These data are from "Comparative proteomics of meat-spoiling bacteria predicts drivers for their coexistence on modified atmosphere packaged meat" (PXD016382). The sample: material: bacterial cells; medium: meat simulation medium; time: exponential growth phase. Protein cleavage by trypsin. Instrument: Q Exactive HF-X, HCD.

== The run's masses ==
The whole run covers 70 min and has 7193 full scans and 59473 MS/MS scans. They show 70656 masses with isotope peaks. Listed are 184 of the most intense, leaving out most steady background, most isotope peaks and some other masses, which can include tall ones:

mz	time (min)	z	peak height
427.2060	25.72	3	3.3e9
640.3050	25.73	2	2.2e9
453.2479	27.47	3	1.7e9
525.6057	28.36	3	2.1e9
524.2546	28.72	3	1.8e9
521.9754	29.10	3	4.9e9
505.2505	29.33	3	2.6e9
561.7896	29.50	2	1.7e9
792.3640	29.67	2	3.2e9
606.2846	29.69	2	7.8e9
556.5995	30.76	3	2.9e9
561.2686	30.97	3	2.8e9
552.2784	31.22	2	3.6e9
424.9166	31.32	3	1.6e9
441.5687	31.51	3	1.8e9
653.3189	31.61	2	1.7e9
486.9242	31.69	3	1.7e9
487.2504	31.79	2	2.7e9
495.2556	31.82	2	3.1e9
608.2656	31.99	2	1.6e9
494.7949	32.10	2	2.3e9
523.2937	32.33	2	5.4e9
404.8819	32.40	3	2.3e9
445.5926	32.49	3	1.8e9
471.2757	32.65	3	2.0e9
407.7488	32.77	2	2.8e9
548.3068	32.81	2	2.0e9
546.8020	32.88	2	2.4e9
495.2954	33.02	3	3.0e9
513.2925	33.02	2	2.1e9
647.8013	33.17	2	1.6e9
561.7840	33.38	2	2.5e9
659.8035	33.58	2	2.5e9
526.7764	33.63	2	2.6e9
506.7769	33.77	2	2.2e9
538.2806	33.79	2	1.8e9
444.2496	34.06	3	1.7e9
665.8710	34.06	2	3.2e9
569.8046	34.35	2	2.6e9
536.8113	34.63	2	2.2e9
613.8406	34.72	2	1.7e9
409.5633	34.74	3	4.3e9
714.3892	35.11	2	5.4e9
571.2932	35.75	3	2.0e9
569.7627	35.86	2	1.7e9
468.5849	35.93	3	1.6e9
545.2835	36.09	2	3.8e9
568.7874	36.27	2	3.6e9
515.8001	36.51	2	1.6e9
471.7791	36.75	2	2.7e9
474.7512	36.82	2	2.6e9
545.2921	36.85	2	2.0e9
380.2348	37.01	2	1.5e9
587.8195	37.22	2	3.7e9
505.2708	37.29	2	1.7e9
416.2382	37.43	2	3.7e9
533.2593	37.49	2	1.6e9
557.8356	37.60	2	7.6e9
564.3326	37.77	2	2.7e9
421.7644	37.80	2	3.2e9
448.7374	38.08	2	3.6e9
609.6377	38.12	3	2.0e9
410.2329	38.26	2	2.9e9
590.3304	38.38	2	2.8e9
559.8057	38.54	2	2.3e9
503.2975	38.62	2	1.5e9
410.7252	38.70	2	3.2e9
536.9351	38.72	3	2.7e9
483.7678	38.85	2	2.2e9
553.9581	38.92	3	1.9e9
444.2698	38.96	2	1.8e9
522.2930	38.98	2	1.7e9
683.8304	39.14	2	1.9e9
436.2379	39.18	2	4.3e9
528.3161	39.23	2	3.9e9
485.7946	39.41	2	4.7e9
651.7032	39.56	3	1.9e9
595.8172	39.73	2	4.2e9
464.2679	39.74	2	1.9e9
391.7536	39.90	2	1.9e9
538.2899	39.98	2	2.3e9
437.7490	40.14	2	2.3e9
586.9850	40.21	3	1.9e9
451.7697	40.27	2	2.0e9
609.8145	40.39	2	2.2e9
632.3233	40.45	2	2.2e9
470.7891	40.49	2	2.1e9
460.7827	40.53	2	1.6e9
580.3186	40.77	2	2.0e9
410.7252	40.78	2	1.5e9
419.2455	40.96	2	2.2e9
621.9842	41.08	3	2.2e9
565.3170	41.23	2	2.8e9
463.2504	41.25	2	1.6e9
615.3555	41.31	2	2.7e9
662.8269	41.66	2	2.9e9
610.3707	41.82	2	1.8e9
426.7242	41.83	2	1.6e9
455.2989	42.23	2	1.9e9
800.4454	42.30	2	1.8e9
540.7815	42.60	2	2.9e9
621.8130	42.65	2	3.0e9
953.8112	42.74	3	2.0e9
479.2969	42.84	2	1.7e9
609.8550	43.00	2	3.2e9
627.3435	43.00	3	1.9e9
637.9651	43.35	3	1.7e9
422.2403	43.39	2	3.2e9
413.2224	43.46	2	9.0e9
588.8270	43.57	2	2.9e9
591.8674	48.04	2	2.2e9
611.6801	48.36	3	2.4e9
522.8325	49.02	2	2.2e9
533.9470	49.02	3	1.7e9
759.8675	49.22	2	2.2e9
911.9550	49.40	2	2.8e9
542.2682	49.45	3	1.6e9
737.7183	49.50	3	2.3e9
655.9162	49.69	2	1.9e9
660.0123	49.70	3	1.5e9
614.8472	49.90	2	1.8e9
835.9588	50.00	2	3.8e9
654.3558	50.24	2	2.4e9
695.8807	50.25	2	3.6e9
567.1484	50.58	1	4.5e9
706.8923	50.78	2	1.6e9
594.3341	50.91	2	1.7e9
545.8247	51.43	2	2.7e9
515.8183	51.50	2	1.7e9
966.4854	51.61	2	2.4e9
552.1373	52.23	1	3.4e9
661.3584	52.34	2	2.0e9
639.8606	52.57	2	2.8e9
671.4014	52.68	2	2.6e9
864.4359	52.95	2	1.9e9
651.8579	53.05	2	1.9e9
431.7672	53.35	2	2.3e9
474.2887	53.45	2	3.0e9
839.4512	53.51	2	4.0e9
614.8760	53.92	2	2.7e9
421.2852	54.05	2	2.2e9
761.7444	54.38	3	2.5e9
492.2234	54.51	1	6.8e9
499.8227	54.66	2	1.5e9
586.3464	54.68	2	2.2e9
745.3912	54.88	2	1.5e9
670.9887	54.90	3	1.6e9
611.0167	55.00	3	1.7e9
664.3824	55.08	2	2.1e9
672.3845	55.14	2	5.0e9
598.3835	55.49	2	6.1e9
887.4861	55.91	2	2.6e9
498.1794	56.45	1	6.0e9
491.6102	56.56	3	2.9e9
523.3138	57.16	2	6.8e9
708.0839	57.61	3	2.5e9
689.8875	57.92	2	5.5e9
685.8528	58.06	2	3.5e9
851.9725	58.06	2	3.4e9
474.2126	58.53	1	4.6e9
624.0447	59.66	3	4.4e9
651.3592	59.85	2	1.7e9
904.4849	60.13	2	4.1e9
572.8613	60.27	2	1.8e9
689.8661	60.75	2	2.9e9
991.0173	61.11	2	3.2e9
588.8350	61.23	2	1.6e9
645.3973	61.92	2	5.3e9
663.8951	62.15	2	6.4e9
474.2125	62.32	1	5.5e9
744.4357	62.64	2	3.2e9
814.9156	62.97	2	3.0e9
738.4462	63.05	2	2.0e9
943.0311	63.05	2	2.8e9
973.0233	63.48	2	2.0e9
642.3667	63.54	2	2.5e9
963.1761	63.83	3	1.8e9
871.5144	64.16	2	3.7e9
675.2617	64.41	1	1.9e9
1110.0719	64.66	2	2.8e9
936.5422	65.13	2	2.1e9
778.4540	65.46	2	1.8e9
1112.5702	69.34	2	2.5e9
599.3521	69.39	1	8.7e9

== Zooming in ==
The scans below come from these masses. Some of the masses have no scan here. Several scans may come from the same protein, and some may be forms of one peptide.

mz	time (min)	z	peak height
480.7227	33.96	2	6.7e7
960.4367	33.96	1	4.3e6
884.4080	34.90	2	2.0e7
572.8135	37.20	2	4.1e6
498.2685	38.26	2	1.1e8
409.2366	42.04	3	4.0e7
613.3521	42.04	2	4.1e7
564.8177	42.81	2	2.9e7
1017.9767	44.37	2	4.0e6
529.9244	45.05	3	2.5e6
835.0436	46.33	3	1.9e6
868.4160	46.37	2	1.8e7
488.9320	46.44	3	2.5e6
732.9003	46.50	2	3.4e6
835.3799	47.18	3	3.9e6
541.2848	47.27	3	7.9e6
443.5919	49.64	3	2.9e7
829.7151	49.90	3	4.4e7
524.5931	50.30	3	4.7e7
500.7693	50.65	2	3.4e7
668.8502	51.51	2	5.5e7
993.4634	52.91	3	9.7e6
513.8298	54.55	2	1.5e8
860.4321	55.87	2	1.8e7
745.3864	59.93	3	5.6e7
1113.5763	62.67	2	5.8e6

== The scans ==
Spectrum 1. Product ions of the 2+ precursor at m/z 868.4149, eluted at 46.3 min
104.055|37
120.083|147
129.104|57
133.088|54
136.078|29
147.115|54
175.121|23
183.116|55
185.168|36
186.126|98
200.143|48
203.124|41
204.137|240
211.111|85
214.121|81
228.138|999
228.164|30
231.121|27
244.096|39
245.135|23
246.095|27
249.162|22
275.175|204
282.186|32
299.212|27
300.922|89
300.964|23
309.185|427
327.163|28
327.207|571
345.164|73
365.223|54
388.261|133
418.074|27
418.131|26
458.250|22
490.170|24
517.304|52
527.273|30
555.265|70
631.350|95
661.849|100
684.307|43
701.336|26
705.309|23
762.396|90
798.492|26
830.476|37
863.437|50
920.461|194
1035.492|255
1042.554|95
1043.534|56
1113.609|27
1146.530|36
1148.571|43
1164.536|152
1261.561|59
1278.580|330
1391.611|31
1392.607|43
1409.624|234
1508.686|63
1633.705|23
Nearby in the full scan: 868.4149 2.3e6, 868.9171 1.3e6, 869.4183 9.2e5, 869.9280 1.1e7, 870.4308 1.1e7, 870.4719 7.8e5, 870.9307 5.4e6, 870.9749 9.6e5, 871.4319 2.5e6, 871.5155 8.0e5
Best candidate: INVMNEDGTMNELAGK - secure
Annotated peaks:
m/z 104.055: imm(M)
m/z 129.104: y1-H2O
m/z 147.115: y1
m/z 186.126: y2-H2O
m/z 200.143: a2
m/z 203.124: int. VM-CO
m/z 204.137: y2
m/z 211.111: b2-NH3
m/z 214.121: int. NV
m/z 228.138: b2
m/z 231.121: int. VM
m/z 244.096: int. NE
m/z 246.095: int. MN
m/z 275.175: y3
m/z 299.212: a3
m/z 327.207: b3
m/z 345.164: int. NVM
m/z 388.261: y4
m/z 458.250: b4
m/z 490.170: int. MNED
m/z 517.304: y5
m/z 555.265: b5-NH3
m/z 631.350: y6
m/z 684.307: b6-NH3
m/z 701.336: b6
m/z 705.309: y13++
m/z 762.396: y7
m/z 863.437: y8
m/z 920.461: y9
m/z 1035.492: y10
m/z 1146.530: y11-H2O
m/z 1164.536: y11
m/z 1261.561: y12-NH3
m/z 1278.580: y12
m/z 1391.611: y13-H2O
m/z 1392.607: y13-NH3
m/z 1409.624: y13
m/z 1508.686: y14

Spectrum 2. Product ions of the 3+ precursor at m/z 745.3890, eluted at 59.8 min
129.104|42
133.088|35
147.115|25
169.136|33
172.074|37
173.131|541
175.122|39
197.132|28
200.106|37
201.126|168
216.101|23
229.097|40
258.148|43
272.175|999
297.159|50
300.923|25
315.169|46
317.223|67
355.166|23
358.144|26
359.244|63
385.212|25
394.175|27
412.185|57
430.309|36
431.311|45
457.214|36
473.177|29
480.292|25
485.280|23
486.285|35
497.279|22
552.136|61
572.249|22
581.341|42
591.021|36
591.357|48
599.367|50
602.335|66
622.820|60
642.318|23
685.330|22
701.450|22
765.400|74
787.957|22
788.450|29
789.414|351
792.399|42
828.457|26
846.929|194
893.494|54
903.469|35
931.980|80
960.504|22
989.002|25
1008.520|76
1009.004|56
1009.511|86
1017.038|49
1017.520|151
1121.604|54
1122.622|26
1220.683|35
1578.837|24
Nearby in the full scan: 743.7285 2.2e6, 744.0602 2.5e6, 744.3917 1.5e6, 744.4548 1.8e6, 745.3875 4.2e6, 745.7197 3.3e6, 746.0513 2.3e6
Best candidate: SLGNGIDPMEVIDKYGADALR - secure
Annotated peaks:
m/z 172.074: int. GN
m/z 173.131: a2
m/z 175.122: y1
m/z 201.126: b2
m/z 229.097: int. GNG
m/z 258.148: b3
m/z 355.166: b4-NH3
m/z 359.244: y3
m/z 412.185: b5-NH3
m/z 473.177: int. DPME
m/z 602.335: y6
m/z 685.330: int. PMEVID
m/z 765.400: y7
m/z 789.414: y14++
m/z 846.929: y15++
m/z 893.494: y8
m/z 903.469: y16++
m/z 931.980: y17++
m/z 989.002: y18++
m/z 1008.520: y9
m/z 1009.004: y19-NH3++
m/z 1009.511: y19-NH3++ M+1
m/z 1017.520: y19++
m/z 1121.604: y10
m/z 1220.683: y11

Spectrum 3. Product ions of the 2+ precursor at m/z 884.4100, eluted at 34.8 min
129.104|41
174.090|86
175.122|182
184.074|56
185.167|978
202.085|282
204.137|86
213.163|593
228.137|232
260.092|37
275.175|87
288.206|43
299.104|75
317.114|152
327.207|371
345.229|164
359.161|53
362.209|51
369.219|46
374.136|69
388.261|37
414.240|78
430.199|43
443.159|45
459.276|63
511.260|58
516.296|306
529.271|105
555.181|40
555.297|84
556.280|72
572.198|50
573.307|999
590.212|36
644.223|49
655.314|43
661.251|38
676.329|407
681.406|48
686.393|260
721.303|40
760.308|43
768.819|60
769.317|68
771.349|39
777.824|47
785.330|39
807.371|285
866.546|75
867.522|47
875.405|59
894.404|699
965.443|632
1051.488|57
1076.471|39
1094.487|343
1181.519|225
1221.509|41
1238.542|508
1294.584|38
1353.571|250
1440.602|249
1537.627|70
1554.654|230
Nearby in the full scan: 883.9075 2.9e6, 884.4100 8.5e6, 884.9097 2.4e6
Best candidate: VINSDGSEASMC[+57.0215]GNGLR with an M+1 precursor - probable
Annotated peaks:
m/z 174.090: int. NS-CO
m/z 175.122: y1
m/z 184.074: int. NS-H2O
m/z 185.167: a2
m/z 202.085: int. NS
m/z 213.163: b2
m/z 228.137: int. IN
m/z 260.092: int. SDG
m/z 288.206: y2
m/z 299.104: int. NSD-H2O
m/z 317.114: int. NSD
m/z 327.207: b3
m/z 345.229: y3
m/z 374.136: int. NSDG
m/z 414.240: b4
m/z 430.199: int. INSD
m/z 459.276: y4
m/z 511.260: b5-H2O
m/z 516.296: y5
m/z 529.271: b5
m/z 655.314: b7-H2O
m/z 676.329: y6
m/z 768.819: y15-H2O++
m/z 769.317: y15-NH3++
m/z 777.824: y15++
m/z 807.371: y7
m/z 894.404: y8
m/z 965.443: y9
m/z 1076.471: y10-H2O
m/z 1094.487: y10
m/z 1181.519: y11
m/z 1221.509: y12-NH3
m/z 1238.542: y12
m/z 1353.571: y13
m/z 1440.602: y14
m/z 1537.627: y15-NH3
m/z 1554.654: y15

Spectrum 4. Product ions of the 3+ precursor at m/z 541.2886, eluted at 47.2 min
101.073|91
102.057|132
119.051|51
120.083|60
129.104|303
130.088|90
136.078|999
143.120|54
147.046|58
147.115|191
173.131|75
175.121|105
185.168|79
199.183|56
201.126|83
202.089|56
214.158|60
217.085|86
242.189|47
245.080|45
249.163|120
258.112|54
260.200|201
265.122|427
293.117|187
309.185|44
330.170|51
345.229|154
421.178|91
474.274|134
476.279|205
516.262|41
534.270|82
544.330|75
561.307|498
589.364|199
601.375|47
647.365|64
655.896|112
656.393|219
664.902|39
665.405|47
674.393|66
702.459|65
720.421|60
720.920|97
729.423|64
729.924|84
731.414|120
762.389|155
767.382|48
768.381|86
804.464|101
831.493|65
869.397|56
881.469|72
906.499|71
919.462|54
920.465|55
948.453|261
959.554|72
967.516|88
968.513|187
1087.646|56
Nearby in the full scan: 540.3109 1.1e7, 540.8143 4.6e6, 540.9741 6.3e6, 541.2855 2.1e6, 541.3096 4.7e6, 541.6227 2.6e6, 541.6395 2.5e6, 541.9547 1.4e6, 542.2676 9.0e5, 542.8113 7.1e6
Best candidate: ERFTLDEGLSEAVR - probable
Annotated peaks:
m/z 102.057: a1
m/z 120.083: imm(F)
m/z 175.121: y1
m/z 330.170: int. TLD
m/z 345.229: y3
m/z 474.274: y4
m/z 516.262: b4-H2O
m/z 534.270: b4
m/z 561.307: y5
m/z 647.365: b5
m/z 674.393: y6
m/z 731.414: y7
m/z 762.389: b6
m/z 920.465: a8
m/z 948.453: b8
Likely interfering peptide: YEQIKQELLSEIK/3 at m/z 540.98, with y1 147.115, y2 260.200, b2 293.117, b3 421.178, y4 476.279, y5 589.364, y7 831.493, b7 919.462, y8 959.554, y9 1087.646

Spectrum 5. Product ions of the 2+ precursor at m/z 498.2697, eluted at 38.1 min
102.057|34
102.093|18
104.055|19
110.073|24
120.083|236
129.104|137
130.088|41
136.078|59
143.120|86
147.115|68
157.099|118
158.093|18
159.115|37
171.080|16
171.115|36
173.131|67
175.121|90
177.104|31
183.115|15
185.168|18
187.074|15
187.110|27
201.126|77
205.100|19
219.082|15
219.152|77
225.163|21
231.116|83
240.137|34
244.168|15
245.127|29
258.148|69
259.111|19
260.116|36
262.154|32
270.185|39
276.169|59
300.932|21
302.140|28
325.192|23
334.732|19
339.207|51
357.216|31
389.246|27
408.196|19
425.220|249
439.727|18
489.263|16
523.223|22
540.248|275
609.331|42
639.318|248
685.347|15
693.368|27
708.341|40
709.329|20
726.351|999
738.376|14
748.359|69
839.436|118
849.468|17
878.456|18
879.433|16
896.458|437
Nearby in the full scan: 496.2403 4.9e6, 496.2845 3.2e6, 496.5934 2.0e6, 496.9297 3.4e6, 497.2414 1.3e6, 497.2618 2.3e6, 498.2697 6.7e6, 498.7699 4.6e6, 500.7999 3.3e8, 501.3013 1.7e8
Best candidate: VGISVDYSR - secure
Annotated peaks:
m/z 129.104: a2
m/z 136.078: imm(Y)
m/z 143.120: int. GI-CO
m/z 157.099: b2
m/z 158.093: y1-NH3
m/z 159.115: int. SV-CO
m/z 171.115: int. GI
m/z 173.131: int. IS-CO
m/z 175.121: y1
m/z 183.115: int. IS-H2O
m/z 187.110: int. SV
m/z 201.126: int. IS
m/z 240.137: int. GIS-H2O
m/z 245.127: y2-NH3
m/z 258.148: int. GIS
m/z 262.154: y2
m/z 270.185: b3
m/z 302.140: int. SVD
m/z 339.207: b4-H2O
m/z 357.216: b4
m/z 408.196: y3-NH3
m/z 425.220: y3
m/z 439.727: y8-H2O++
m/z 489.263: p-H2O++
m/z 523.223: y4-NH3
m/z 540.248: y4
m/z 639.318: y5
m/z 708.341: y6-H2O
m/z 709.329: y6-NH3
m/z 726.351: y6
m/z 839.436: y7
m/z 878.456: y8-H2O
m/z 879.433: y8-NH3
m/z 896.458: y8

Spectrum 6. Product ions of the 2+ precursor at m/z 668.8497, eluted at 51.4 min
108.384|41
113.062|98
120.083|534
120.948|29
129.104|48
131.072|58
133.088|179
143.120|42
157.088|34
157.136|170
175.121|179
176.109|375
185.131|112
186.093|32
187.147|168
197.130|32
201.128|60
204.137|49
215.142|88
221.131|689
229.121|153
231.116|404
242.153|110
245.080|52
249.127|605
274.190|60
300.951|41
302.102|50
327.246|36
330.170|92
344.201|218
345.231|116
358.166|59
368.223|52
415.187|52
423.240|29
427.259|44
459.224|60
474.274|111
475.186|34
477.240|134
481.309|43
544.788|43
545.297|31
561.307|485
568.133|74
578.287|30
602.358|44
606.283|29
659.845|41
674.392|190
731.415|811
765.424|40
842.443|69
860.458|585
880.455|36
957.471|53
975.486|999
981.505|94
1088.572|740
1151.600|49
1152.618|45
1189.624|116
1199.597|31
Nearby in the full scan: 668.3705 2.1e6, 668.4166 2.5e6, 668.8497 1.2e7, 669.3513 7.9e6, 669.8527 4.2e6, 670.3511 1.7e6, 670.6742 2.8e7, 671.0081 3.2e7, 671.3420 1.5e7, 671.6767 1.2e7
Against scan 4, the neutral mass is about 285.16 Da lighter. Recurring here: scan 4's y1, y3, y4, y5, y6 and y7. Moved by the same mass: that scan's b6 to 477.240 (b4 here).
Best candidate: FTLDEGLSEAVR - secure
Annotated peaks:
m/z 120.083: imm(F)
m/z 175.121: y1
m/z 187.147: int. TL-CO
m/z 197.130: int. TL-H2O
m/z 201.128: int. LS
m/z 215.142: int. TL
m/z 221.131: a2
m/z 229.121: int. LD
m/z 231.116: b2-H2O
m/z 245.080: int. DE
m/z 249.127: b2
m/z 274.190: y2
m/z 302.102: int. DEG
m/z 330.170: int. TLD
m/z 344.201: b3-H2O
m/z 345.231: y3
m/z 358.166: int. LDE
m/z 415.187: int. LDEG
m/z 474.274: y4
m/z 477.240: b4
m/z 544.788: y10++
m/z 561.307: y5
m/z 578.287: a5
m/z 606.283: b5
m/z 659.845: p-H2O++
m/z 674.392: y6
m/z 731.415: y7
m/z 842.443: y8-H2O
m/z 860.458: y8
m/z 957.471: y9-H2O
m/z 975.486: y9
m/z 1088.572: y10
m/z 1189.624: y11

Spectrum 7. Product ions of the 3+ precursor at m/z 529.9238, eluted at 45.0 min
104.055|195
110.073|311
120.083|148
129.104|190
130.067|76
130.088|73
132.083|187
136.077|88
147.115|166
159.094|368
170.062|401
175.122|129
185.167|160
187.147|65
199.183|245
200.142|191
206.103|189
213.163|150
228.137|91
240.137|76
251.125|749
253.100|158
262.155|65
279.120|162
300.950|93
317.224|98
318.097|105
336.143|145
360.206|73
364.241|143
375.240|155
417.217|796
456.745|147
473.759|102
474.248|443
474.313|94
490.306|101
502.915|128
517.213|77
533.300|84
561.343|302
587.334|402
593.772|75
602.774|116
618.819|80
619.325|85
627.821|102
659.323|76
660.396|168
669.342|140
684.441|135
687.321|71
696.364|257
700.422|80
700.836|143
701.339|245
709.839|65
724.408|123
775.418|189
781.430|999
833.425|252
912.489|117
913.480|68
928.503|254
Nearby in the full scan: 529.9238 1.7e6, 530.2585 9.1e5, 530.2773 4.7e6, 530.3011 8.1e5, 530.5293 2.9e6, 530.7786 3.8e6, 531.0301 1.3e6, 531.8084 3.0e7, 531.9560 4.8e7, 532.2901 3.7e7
Best candidate: WM[+15.9949]ENVHDWVISR - secure
Annotated peaks:
m/z 104.055: imm(M)
m/z 110.073: imm(H)
m/z 159.094: imm(W)
m/z 175.122: y1
m/z 262.155: y2
m/z 375.240: y3
m/z 456.745: y7++
m/z 474.313: y4
m/z 618.819: y10-H2O++
m/z 619.325: y10-H2O++ M+1
m/z 627.821: y10++
m/z 660.396: y5
m/z 669.342: y11-CH4SO++
m/z 701.339: y11++
m/z 775.418: y6
m/z 912.489: y7
Likely interfering peptide: EKMDETRNEALTILNNAR/4 at m/z 530.28, with y3 360.206, y4 474.248, y5 587.334, y6 700.422

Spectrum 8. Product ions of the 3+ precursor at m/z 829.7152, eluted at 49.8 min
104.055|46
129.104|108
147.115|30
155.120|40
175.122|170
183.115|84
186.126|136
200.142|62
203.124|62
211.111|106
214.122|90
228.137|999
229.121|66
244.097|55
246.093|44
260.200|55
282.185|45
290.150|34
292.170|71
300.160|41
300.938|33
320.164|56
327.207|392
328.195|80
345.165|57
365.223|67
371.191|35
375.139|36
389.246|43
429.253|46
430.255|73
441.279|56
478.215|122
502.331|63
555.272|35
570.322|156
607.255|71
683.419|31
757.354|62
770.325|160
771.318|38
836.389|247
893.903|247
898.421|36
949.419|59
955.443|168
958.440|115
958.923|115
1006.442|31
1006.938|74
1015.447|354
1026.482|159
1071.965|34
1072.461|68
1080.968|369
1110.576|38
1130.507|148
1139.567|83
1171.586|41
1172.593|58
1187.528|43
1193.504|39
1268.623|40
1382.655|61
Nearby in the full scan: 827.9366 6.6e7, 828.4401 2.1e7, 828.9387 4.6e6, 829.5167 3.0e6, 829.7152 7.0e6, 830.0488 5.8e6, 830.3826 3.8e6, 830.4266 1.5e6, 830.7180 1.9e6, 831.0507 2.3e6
Compared with scan 1, this peptide measures about 751.31 Da heavier. Shared peaks include scan 1's b2 and b3. Shifted by that mass: that scan's y1 to 898.421 (y7 here), y2 to 955.443 (y8 here), y3 to 1026.482 (y9 here), y4 to 1139.567 (y10 here), y5 to 1268.623 (y11 here).
Best candidate: INVMNEDGTMNELAGKYEGMDR - secure
Annotated peaks:
m/z 104.055: imm(M)
m/z 175.122: y1
m/z 186.126: int. GK
m/z 200.142: a2
m/z 211.111: b2-NH3
m/z 214.122: int. NV
m/z 228.137: b2
m/z 244.097: int. NE
m/z 246.093: int. MN
m/z 290.150: y2
m/z 292.170: int. KY
m/z 327.207: b3
m/z 345.165: int. NVM
m/z 375.139: int. MNE
m/z 478.215: y4
m/z 555.272: b5-NH3
m/z 607.255: y5
m/z 757.354: y13++
m/z 770.325: y6
m/z 836.389: y15++
m/z 893.903: y16++
m/z 898.421: y7
m/z 949.419: y17-H2O++
m/z 955.443: y8
m/z 1006.442: y18-H2O++
m/z 1006.938: y18-NH3++
m/z 1015.447: y18++
m/z 1026.482: y9
m/z 1071.965: y19-H2O++
m/z 1072.461: y19-NH3++
m/z 1080.968: y19++
m/z 1130.507: y20++
m/z 1139.567: y10
m/z 1187.528: y21++
m/z 1268.623: y11
m/z 1382.655: y12

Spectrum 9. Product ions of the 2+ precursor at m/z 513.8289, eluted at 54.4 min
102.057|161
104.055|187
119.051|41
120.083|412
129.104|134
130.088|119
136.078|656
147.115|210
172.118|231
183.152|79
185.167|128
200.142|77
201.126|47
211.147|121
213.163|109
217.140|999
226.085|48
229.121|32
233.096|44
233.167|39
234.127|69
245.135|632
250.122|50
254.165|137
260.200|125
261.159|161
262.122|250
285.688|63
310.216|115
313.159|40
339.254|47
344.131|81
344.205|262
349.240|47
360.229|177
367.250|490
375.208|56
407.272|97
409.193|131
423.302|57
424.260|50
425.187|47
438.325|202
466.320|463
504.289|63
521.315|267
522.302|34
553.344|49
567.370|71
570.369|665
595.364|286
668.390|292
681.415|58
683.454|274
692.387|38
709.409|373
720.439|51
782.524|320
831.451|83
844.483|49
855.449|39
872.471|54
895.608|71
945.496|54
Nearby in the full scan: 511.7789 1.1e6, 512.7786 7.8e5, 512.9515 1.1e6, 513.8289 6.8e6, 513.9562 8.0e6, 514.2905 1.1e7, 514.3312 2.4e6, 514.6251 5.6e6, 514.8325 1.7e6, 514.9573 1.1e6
Best candidate: MLVLPIVNK - secure
Annotated peaks:
m/z 104.055: imm(M)
m/z 129.104: y1-H2O
m/z 130.088: y1-NH3
m/z 147.115: y1
m/z 217.140: a2
m/z 245.135: b2
m/z 261.159: y2
m/z 285.688: y5++
m/z 310.216: int. VLP
m/z 344.205: b3
m/z 360.229: y3
m/z 423.302: int. LVLP
m/z 424.260: int. PIVN
m/z 553.344: y5-NH3
m/z 570.369: y5
m/z 683.454: y6
m/z 782.524: y7
m/z 895.608: y8
Likely interfering peptide: RPLVENYFNFIK/3 at m/z 513.96, with b2 254.165, y2 260.200, b3 367.250, y3 407.272, b4 466.320, y4 521.315, b5 595.364, y5 668.390, b6 709.409, y6 831.451, b7 872.471, y7 945.496

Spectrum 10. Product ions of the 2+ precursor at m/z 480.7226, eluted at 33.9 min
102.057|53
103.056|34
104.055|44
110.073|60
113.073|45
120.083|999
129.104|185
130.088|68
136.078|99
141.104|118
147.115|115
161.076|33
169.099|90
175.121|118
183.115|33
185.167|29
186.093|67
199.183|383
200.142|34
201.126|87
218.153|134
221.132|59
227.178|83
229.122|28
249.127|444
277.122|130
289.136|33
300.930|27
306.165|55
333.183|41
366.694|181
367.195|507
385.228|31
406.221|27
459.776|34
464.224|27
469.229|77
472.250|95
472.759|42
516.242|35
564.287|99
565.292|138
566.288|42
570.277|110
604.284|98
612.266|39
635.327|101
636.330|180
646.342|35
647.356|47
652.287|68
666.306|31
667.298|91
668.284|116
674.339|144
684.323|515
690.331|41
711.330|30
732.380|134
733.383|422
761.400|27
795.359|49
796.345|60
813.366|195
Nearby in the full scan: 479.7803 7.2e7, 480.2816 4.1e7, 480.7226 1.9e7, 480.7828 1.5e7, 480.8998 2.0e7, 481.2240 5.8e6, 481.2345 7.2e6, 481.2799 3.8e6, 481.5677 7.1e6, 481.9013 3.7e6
Best candidate: FENTYMR - probable
Annotated peaks:
m/z 102.057: imm(E)
m/z 104.055: imm(M)
m/z 120.083: imm(F)
m/z 136.078: imm(Y)
m/z 175.121: y1
m/z 249.127: a2
m/z 277.122: b2
m/z 289.136: y2-NH3
m/z 306.165: y2
m/z 469.229: y3
m/z 570.277: y4
m/z 666.306: y5-H2O
m/z 667.298: y5-NH3
m/z 684.323: y5
m/z 795.359: y6-H2O
m/z 796.345: y6-NH3
m/z 813.366: y6
Likely interfering peptide: IIPAGTGMAK/2 at m/z 479.78, with y1 147.115, y2 218.153, b2 227.178, y4 406.221, y6 564.287, y7 635.327, y8 732.380

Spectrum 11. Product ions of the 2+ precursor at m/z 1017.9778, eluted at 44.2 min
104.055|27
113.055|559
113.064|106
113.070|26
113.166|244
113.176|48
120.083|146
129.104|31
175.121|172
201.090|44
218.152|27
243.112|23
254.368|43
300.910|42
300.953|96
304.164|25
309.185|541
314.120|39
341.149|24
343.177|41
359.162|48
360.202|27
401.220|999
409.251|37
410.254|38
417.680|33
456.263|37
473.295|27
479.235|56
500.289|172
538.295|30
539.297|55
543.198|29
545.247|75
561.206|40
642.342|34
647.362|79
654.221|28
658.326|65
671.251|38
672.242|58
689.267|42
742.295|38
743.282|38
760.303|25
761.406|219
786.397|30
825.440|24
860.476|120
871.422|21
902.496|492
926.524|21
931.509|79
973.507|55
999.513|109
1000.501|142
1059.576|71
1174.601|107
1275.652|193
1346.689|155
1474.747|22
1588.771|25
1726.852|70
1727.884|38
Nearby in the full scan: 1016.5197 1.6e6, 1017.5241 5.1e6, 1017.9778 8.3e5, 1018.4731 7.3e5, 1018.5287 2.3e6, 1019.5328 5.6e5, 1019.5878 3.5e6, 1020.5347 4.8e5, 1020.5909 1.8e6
Best candidate: EAMDNQATDQAVNFVPER - secure
Annotated peaks:
m/z 104.055: imm(M)
m/z 120.083: imm(F)
m/z 175.121: y1
m/z 201.090: b2
m/z 243.112: int. NQ
m/z 304.164: y2
m/z 314.120: b3-H2O
m/z 401.220: y3
m/z 500.289: y4
m/z 543.198: b5-H2O
m/z 561.206: b5
m/z 647.362: y5
m/z 671.251: b6-H2O
m/z 672.242: b6-NH3
m/z 689.267: b6
m/z 742.295: b7-H2O
m/z 743.282: b7-NH3
m/z 760.303: b7
m/z 761.406: y6
m/z 860.476: y7
m/z 931.509: y8
m/z 1059.576: y9
m/z 1174.601: y10
m/z 1275.652: y11
m/z 1346.689: y12
m/z 1474.747: y13

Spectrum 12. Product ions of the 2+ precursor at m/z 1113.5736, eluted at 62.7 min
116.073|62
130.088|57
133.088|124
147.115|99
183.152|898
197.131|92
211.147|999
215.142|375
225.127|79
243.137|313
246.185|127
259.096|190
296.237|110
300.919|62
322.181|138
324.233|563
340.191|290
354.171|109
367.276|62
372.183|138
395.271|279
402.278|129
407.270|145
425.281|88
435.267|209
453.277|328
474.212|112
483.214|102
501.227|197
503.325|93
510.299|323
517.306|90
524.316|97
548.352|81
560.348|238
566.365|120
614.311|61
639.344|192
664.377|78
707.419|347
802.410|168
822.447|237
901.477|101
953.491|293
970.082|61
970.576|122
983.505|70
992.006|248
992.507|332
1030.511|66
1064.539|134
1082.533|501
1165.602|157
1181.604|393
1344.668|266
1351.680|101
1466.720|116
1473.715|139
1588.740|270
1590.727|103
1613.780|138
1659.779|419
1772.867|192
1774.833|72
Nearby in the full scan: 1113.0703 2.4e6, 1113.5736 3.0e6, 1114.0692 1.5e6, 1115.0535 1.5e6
Best candidate: EIPIIADEYVEMDFGTGVVK with an M+1 precursor - secure
Annotated peaks:
m/z 130.088: y1-NH3
m/z 147.115: y1
m/z 183.152: int. IP-CO
m/z 211.147: int. IP
m/z 215.142: a2
m/z 225.127: b2-H2O
m/z 243.137: b2
m/z 246.185: y2
m/z 322.181: b3-H2O
m/z 324.233: int. IPI
m/z 340.191: b3
m/z 395.271: int. PIIA
m/z 402.278: y4
m/z 425.281: a4
m/z 435.267: b4-H2O
m/z 453.277: b4
m/z 503.325: y5
m/z 510.299: int. PIIAD
m/z 548.352: b5-H2O
m/z 560.348: y6
m/z 566.365: b5
m/z 639.344: int. PIIADE
m/z 707.419: y7
m/z 822.447: y8
m/z 953.491: y9
m/z 992.006: y18++
m/z 992.507: y18++ M+1
m/z 1082.533: y10
m/z 1181.604: y11
m/z 1344.668: y12
m/z 1473.715: y13
m/z 1588.740: y14
m/z 1659.779: y15
m/z 1772.867: y16

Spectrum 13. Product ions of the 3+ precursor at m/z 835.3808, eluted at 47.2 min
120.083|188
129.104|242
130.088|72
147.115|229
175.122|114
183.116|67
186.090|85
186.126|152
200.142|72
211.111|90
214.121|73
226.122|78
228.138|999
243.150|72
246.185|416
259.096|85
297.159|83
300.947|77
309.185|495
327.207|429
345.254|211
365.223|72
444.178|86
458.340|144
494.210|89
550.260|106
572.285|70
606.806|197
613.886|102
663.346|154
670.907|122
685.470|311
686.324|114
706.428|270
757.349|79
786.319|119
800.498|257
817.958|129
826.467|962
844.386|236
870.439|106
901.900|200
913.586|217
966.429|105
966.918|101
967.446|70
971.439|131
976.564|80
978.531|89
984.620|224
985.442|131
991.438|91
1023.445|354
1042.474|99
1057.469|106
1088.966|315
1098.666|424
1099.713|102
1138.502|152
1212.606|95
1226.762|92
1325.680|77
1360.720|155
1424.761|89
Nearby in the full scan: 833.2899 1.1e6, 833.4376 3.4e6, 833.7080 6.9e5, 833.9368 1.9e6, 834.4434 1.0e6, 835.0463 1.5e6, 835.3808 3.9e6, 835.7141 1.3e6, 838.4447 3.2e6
Best candidate: INVMNEDGTMNELAGKYEGM[+15.9949]DR with an M+1 precursor - secure
Annotated peaks:
m/z 175.122: y1
m/z 200.142: a2
m/z 211.111: b2-NH3
m/z 228.138: b2
m/z 327.207: b3
m/z 494.210: y4
m/z 786.319: y6
m/z 844.386: y15++
m/z 901.900: y16++
m/z 966.429: y17++
m/z 971.439: y8
m/z 1023.445: y18++
m/z 1042.474: y9
m/z 1088.966: y19++
m/z 1138.502: y20++

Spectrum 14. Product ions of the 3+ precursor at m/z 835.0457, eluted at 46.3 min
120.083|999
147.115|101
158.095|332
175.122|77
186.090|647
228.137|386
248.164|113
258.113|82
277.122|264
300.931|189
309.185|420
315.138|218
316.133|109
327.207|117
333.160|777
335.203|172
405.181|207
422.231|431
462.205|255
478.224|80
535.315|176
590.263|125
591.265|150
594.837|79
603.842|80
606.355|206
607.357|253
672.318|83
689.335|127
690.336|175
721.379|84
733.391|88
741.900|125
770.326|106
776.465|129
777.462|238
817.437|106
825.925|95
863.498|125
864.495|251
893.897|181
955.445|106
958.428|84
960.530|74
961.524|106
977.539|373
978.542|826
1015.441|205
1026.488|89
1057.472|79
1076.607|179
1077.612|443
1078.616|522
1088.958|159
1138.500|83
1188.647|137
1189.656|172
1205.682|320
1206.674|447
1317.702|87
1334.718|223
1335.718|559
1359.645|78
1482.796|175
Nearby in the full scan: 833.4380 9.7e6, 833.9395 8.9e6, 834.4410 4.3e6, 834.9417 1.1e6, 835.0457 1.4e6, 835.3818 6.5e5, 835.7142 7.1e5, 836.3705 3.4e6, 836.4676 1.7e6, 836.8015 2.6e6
Compared with scan 8, this peptide measures about 15.99 Da heavier. The peaks in common include scan 8's b2, b3, y1, y6, y8, y9, y16++ and y18++. Shifted by that mass, divided by the ion's charge: that scan's y19++ to 1088.958, y20++ to 1138.500.
Best candidate: INVM[+15.9949]NEDGTMNELAGKYEGMDR - probable
Annotated peaks:
m/z 158.095: y1-NH3
m/z 175.122: y1
m/z 228.137: b2
m/z 327.207: b3
m/z 478.224: y8++
m/z 770.326: y6
m/z 893.897: y16++
m/z 955.445: y8
m/z 958.428: y17++
m/z 1015.441: y18++
m/z 1026.488: y9
m/z 1057.472: b10-CH4SO
m/z 1088.958: y19++
m/z 1138.500: y20++

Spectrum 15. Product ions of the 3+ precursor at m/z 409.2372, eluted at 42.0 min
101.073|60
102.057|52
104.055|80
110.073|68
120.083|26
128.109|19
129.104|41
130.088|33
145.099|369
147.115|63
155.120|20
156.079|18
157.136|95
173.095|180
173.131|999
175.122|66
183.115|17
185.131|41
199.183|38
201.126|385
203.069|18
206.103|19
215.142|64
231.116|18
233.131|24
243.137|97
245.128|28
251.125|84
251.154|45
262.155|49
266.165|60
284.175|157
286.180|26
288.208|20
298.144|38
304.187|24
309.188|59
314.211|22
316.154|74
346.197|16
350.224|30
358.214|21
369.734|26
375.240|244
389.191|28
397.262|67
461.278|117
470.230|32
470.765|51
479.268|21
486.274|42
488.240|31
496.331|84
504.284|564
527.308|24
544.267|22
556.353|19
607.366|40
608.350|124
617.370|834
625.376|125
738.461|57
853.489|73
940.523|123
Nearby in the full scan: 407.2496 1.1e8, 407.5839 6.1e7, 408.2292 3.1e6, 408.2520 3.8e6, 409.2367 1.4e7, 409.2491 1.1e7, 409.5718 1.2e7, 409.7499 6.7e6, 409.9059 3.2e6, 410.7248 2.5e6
Best candidate: TALSDIEVIHK - secure
Annotated peaks:
m/z 102.057: imm(E)
m/z 110.073: imm(H)
m/z 129.104: y1-H2O
m/z 130.088: y1-NH3
m/z 145.099: a2
m/z 147.115: y1
m/z 173.095: b2
m/z 266.165: y2-H2O
m/z 284.175: y2
m/z 286.180: b3
m/z 298.144: int. LSD-H2O
m/z 304.187: y5-H2O++
m/z 316.154: int. LSD
m/z 350.224: int. VIH
m/z 369.734: y6++
m/z 397.262: y3
m/z 470.230: b5-H2O
m/z 470.765: y8++
m/z 479.268: int. EVIH
m/z 488.240: b5
m/z 496.331: y4
m/z 527.308: y9++
m/z 607.366: y5-H2O
m/z 608.350: y5-NH3
m/z 625.376: y5
m/z 738.461: y6
m/z 853.489: y7
m/z 940.523: y8

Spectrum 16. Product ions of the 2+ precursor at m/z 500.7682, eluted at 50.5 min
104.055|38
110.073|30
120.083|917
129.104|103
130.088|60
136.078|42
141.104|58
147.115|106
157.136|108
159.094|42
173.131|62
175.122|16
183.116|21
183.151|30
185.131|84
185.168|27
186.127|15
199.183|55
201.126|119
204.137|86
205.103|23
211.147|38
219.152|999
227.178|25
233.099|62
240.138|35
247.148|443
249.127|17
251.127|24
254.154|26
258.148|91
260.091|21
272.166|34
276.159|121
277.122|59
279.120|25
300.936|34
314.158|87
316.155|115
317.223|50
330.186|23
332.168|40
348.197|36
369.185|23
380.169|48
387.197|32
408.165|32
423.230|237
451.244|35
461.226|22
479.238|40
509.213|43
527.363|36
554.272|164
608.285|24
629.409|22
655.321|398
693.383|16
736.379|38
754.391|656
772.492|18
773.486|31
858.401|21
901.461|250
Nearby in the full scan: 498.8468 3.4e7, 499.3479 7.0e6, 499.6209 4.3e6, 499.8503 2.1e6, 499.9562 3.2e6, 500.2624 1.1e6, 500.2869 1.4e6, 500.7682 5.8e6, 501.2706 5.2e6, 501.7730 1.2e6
Best candidate: VFVTMFEK - secure
Annotated peaks:
m/z 104.055: imm(M)
m/z 120.083: imm(F)
m/z 129.104: y1-H2O
m/z 130.088: y1-NH3
m/z 147.115: y1
m/z 173.131: int. VT-CO
m/z 183.116: int. VT-H2O
m/z 201.126: int. VT
m/z 205.103: int. TM-CO
m/z 219.152: a2
m/z 233.099: int. TM
m/z 247.148: b2
m/z 249.127: int. FE-CO
m/z 251.127: int. MF-CO
m/z 258.148: y2-H2O
m/z 276.159: y2
m/z 277.122: int. FE
m/z 279.120: int. MF
m/z 314.158: int. VTM-H2O
m/z 330.186: int. FVT-H2O
m/z 332.168: int. VTM
m/z 348.197: int. FVT
m/z 369.185: y6-NH3++
m/z 380.169: int. TMF
m/z 408.165: int. MFE
m/z 423.230: y3
m/z 479.238: int. FVTM
m/z 509.213: int. TMFE
m/z 554.272: y4
m/z 655.321: y5
m/z 736.379: y6-H2O
m/z 754.391: y6
m/z 901.461: y7

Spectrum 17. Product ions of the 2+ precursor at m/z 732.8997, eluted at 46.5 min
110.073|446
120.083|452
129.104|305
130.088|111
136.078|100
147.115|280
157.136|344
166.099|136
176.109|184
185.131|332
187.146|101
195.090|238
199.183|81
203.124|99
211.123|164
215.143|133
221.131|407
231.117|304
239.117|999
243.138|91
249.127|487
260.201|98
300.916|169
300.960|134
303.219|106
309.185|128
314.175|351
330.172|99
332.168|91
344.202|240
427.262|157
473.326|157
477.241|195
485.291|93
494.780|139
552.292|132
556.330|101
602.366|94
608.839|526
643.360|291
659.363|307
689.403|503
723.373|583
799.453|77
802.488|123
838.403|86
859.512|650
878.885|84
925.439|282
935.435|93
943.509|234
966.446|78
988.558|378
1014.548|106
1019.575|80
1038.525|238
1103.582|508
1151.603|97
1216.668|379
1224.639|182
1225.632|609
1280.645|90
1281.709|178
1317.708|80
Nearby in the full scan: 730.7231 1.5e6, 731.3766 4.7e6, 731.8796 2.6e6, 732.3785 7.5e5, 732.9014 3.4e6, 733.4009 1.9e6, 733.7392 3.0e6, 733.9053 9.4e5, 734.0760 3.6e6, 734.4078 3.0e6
Against scan 6, the neutral mass is about 128.10 Da heavier. Recurring here: scan 6's b2 and b4. Shifted by that mass: that scan's y1 to 303.219 (y2 here), y3 to 473.326 (y4 here), y4 to 602.366 (y5 here), y5 to 689.403 (y6 here), y6 to 802.488 (y7 here).
Best candidate: FTLDEGLSEAVRK - secure
Annotated peaks:
m/z 120.083: imm(F)
m/z 129.104: y1-H2O
m/z 130.088: y1-NH3
m/z 147.115: y1
m/z 187.146: int. TL-CO
m/z 215.143: int. TL
m/z 221.131: a2
m/z 231.117: b2-H2O
m/z 249.127: b2
m/z 303.219: y2
m/z 330.172: int. TLD
m/z 344.202: b3-H2O
m/z 473.326: y4
m/z 477.241: b4
m/z 494.780: y9++
m/z 552.292: y10++
m/z 602.366: y5
m/z 608.839: y11++
m/z 659.363: y12++
m/z 689.403: y6
m/z 802.488: y7
m/z 859.512: y8
m/z 988.558: y9
m/z 1103.582: y10
m/z 1216.668: y11
m/z 1317.708: y12
Likely interfering peptide: FGGGNILMKPAVAGSGVSAGGPVR/3 at m/z 733.74, with y5 485.291, y6 556.330, y7 643.360, y9 799.453, y11 943.509, y12 1014.548, y15 1281.709

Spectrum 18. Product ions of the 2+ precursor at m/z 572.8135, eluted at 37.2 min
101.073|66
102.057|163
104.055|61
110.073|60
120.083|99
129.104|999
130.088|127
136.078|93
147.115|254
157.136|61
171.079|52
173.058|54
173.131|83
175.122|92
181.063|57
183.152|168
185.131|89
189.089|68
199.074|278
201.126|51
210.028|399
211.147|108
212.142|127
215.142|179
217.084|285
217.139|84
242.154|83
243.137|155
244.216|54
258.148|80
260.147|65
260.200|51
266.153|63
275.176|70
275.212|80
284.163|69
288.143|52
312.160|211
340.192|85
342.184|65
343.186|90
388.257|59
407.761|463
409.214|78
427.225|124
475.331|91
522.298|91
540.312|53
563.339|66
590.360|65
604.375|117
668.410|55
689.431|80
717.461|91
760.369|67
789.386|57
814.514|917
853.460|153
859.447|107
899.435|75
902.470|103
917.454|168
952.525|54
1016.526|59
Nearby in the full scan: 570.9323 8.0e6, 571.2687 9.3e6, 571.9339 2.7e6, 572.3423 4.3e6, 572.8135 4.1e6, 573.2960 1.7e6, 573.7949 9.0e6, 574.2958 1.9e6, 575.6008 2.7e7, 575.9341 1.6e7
Best candidate: KVFVTM[+15.9949]FEK - probable
Annotated peaks:
m/z 104.055: imm(M)
m/z 120.083: imm(F)
m/z 130.088: y1-NH3
m/z 147.115: y1
m/z 211.147: b2-NH3
m/z 258.148: y2-H2O
m/z 899.435: y7-H2O
m/z 917.454: y7
m/z 1016.526: y8

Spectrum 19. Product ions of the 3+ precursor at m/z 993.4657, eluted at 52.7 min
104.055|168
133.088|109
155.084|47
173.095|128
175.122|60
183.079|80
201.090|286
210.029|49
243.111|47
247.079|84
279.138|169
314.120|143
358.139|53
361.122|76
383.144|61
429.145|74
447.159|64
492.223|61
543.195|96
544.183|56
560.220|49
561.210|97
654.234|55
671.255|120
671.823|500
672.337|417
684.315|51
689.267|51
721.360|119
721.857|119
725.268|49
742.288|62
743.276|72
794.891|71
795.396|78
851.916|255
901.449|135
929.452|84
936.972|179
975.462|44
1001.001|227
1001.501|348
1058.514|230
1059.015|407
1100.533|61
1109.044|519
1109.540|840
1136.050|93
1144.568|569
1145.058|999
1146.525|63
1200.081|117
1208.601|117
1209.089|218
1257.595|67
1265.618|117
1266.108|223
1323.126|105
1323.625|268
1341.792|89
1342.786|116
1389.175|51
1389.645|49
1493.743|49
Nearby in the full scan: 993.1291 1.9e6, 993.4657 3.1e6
Best candidate: EAMDNQATDQAVNFVPERFENTYMR with an M+2 precursor - secure
Annotated peaks:
m/z 104.055: imm(M)
m/z 173.095: a2
m/z 175.122: y1
m/z 183.079: b2-H2O
m/z 201.090: b2
m/z 314.120: b3-H2O
m/z 358.139: int. DNQ
m/z 361.122: int. MDN
m/z 429.145: b4-H2O
m/z 447.159: b4
m/z 543.195: b5-H2O
m/z 544.183: b5-NH3
m/z 561.210: b5
m/z 671.255: b6-H2O
m/z 671.823: y10++
m/z 689.267: b6
m/z 721.360: y11++
m/z 721.857: y11++ M+1
m/z 742.288: b7-H2O
m/z 743.276: b7-NH3
m/z 794.891: y12++
m/z 795.396: y12++ M+1
m/z 851.916: y13++
m/z 901.449: y14++
m/z 936.972: y15++
m/z 1001.001: y16++
m/z 1001.501: y16++ M+1
m/z 1058.514: y17++
m/z 1059.015: y17++ M+1
m/z 1100.533: y18-NH3++
m/z 1109.044: y18++
m/z 1109.540: y18++ M+1
m/z 1136.050: y19-NH3++
m/z 1144.568: y19++
m/z 1200.081: y20-NH3++
m/z 1208.601: y20++
m/z 1265.618: y21++
m/z 1323.126: y22++
m/z 1323.625: y22++ M+1

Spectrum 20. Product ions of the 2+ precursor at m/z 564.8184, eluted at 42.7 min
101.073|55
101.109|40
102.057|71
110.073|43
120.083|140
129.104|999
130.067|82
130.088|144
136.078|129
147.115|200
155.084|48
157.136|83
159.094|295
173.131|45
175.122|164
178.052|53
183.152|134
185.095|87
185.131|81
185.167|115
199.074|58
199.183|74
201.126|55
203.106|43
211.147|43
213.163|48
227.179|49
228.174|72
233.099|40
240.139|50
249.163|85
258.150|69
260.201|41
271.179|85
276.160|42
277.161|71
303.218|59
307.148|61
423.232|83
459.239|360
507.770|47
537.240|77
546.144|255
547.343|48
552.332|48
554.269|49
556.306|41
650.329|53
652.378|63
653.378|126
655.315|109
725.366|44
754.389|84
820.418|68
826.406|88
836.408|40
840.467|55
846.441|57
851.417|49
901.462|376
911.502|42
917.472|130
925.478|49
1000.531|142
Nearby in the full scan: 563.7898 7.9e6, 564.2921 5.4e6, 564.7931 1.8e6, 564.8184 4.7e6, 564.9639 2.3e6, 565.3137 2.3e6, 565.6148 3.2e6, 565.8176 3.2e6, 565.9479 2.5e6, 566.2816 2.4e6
Compared with scan 18, the neutral mass is about 15.99 Da lighter. The peaks in common include that scan's y1. Moved by the same mass: scan 18's y7 to 901.462, y8 to 1000.531.
Best candidate: KVFVTMFEK - secure
Annotated peaks:
m/z 101.109: a1
m/z 102.057: imm(E)
m/z 120.083: imm(F)
m/z 129.104: y1-H2O
m/z 130.088: y1-NH3
m/z 147.115: y1
m/z 211.147: b2-NH3
m/z 228.174: b2
m/z 258.150: y2-H2O
m/z 276.160: y2
m/z 423.232: y3
m/z 537.240: y4-NH3
m/z 554.269: y4
m/z 556.306: p-NH3++
m/z 655.315: y5
m/z 754.389: y6
m/z 901.462: y7
m/z 1000.531: y8

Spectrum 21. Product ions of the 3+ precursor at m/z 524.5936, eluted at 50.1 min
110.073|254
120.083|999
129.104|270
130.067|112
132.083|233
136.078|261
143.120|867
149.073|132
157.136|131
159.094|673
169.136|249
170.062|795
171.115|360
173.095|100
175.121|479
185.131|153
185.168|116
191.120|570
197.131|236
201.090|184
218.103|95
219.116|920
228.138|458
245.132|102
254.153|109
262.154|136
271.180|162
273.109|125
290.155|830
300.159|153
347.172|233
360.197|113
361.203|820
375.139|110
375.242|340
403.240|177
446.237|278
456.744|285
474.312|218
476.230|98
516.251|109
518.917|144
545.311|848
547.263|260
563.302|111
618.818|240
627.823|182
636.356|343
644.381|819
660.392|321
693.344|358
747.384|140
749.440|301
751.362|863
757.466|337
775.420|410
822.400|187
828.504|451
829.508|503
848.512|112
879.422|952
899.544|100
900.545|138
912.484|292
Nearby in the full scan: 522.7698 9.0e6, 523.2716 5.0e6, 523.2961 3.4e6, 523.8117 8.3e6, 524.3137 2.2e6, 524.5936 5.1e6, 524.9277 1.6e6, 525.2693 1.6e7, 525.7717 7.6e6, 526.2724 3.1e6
Compared with scan 7, the neutral mass is about 15.99 Da lighter. The peaks in common include scan 7's y2, y3, y4, y5, y6, y7, y7++ and y10++. Shifted by that mass, divided by the ion's charge: that scan's y11++ to 693.344.
Best candidate: WMENVHDWVISR - secure
Annotated peaks:
m/z 110.073: imm(H)
m/z 159.094: imm(W)
m/z 175.121: y1
m/z 262.154: y2
m/z 375.139: int. MEN
m/z 375.242: y3
m/z 456.744: y7++
m/z 474.312: y4
m/z 518.917: p-NH3+++
m/z 563.302: y9++
m/z 618.818: y10-H2O++
m/z 627.823: y10++
m/z 660.392: y5
m/z 693.344: y11++
m/z 775.420: y6
m/z 912.484: y7
Likely interfering peptide: FAALVVVGDR/2 at m/z 523.81, with b2 219.116, b3 290.155, y3 347.172, b4 403.240, y5 545.311, y6 644.381, b8 757.466, y8 828.504, y9 899.544

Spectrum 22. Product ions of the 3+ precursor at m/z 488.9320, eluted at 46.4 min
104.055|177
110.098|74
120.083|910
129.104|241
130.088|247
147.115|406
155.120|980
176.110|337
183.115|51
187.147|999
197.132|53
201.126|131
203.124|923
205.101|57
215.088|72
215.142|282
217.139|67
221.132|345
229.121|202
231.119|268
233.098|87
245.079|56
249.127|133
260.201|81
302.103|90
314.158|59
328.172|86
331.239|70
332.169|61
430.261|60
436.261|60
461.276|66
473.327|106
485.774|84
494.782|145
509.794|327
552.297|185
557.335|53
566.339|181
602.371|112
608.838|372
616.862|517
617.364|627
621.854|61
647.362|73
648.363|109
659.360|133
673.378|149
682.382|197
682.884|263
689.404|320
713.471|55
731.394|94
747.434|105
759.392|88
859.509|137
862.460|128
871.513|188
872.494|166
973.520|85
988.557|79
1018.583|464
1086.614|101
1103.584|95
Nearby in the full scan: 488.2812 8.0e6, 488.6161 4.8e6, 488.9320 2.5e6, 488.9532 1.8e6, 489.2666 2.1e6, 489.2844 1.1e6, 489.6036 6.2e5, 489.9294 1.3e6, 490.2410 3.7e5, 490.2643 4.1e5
Same neutral mass as scan 17, in a different charge state and at about the same time. The peaks in common include scan 17's y6, y8, y9, y9++, y10, y10++, y11++ and y12++.
Best candidate: FTLDEGLSEAVRK - probable
Annotated peaks:
m/z 120.083: imm(F)
m/z 129.104: y1-H2O
m/z 130.088: y1-NH3
m/z 147.115: y1
m/z 221.132: a2
m/z 231.119: b2-H2O
m/z 249.127: b2
m/z 302.103: int. DEG
m/z 430.261: y8++
m/z 473.327: y4
m/z 485.774: y9-H2O++
m/z 494.782: y9++
m/z 552.297: y10++
m/z 602.371: y5
m/z 608.838: y11++
m/z 659.360: y12++
m/z 689.404: y6
m/z 859.509: y8
m/z 988.557: y9
m/z 1103.584: y10

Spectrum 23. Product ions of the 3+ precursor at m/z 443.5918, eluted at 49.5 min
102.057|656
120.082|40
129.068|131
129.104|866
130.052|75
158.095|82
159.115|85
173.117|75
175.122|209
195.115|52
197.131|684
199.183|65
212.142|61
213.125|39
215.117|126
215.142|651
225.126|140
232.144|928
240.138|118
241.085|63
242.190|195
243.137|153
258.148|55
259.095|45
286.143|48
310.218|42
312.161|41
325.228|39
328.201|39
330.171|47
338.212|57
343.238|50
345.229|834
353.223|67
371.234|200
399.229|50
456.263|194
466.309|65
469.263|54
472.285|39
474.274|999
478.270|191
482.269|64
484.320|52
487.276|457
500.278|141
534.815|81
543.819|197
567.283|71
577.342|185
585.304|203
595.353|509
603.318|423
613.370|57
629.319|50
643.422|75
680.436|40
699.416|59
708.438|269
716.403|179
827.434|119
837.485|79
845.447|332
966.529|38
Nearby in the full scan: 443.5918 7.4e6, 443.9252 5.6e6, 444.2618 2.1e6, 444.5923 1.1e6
Best candidate: EIIKELEEIGR - secure
Annotated peaks:
m/z 102.057: a1
m/z 158.095: y1-NH3
m/z 173.117: y3++
m/z 175.122: y1
m/z 215.117: y2-NH3
m/z 215.142: a2
m/z 225.126: b2-H2O
m/z 232.144: y2
m/z 240.138: int. KE-H2O
m/z 241.085: int. EE-H2O
m/z 242.190: int. IK
m/z 243.137: b2
m/z 258.148: int. KE
m/z 259.095: int. EE
m/z 328.201: y3-NH3
m/z 338.212: b3-H2O
m/z 345.229: y3
m/z 353.223: int. IKE-H2O
m/z 371.234: int. IKE
m/z 456.263: y4-H2O
m/z 466.309: b4-H2O
m/z 474.274: y4
m/z 478.270: y8-H2O++
m/z 484.320: b4
m/z 487.276: y8++
m/z 500.278: int. KELE
m/z 534.815: y9-H2O++
m/z 543.819: y9++
m/z 585.304: y5-H2O
m/z 595.353: b5-H2O
m/z 603.318: y5
m/z 708.438: b6-H2O
m/z 716.403: y6
m/z 827.434: y7-H2O
m/z 837.485: b7-H2O
m/z 845.447: y7
m/z 966.529: b8-H2O

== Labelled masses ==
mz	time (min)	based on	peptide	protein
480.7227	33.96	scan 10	FENTYMR	valS
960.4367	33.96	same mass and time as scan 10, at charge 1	FENTYMR	valS
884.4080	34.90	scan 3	VINSDGSEASMC[+57.0215]GNGLR with an M+1 precursor	dapF
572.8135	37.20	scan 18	KVFVTM[+15.9949]FEK	valS
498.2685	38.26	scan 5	VGISVDYSR	valS
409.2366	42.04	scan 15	TALSDIEVIHK	valS
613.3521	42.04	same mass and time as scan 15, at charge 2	TALSDIEVIHK	valS
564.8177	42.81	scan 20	KVFVTMFEK	valS
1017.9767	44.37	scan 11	EAMDNQATDQAVNFVPER	valS
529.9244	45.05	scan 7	WM[+15.9949]ENVHDWVISR	valS
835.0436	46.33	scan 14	INVM[+15.9949]NEDGTMNELAGKYEGMDR	valS
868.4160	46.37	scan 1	INVMNEDGTMNELAGK	valS
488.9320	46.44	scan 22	FTLDEGLSEAVRK	valS
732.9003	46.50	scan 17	FTLDEGLSEAVRK	valS
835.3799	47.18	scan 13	INVMNEDGTMNELAGKYEGM[+15.9949]DR with an M+1 precursor	valS
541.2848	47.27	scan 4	ERFTLDEGLSEAVR	valS
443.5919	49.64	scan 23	EIIKELEEIGR	valS
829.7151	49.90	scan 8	INVMNEDGTMNELAGKYEGMDR	valS
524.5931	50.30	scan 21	WMENVHDWVISR	valS
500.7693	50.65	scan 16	VFVTMFEK	valS
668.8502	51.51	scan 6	FTLDEGLSEAVR	valS
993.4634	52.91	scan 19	EAMDNQATDQAVNFVPERFENTYMR with an M+2 precursor	valS
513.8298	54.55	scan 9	MLVLPIVNK	valS
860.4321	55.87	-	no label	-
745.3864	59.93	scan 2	SLGNGIDPMEVIDKYGADALR	valS
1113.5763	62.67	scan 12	EIPIIADEYVEMDFGTGVVK with an M+1 precursor	valS

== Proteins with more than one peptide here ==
- Scans 1, 2, 4, 5, 6, 7, 8, 9, 10, 11, 12, 13, 14, 15, 16, 17, 18, 19, 20, 21, 22 and 23: 17 peptides of Valine--tRNA ligase (valS, A0A7Z8CWU0). These scans cover residues 137-168, 186-196, 248-276, 297-318, 324-334, 373-409 and 528-548 of its 881 residues.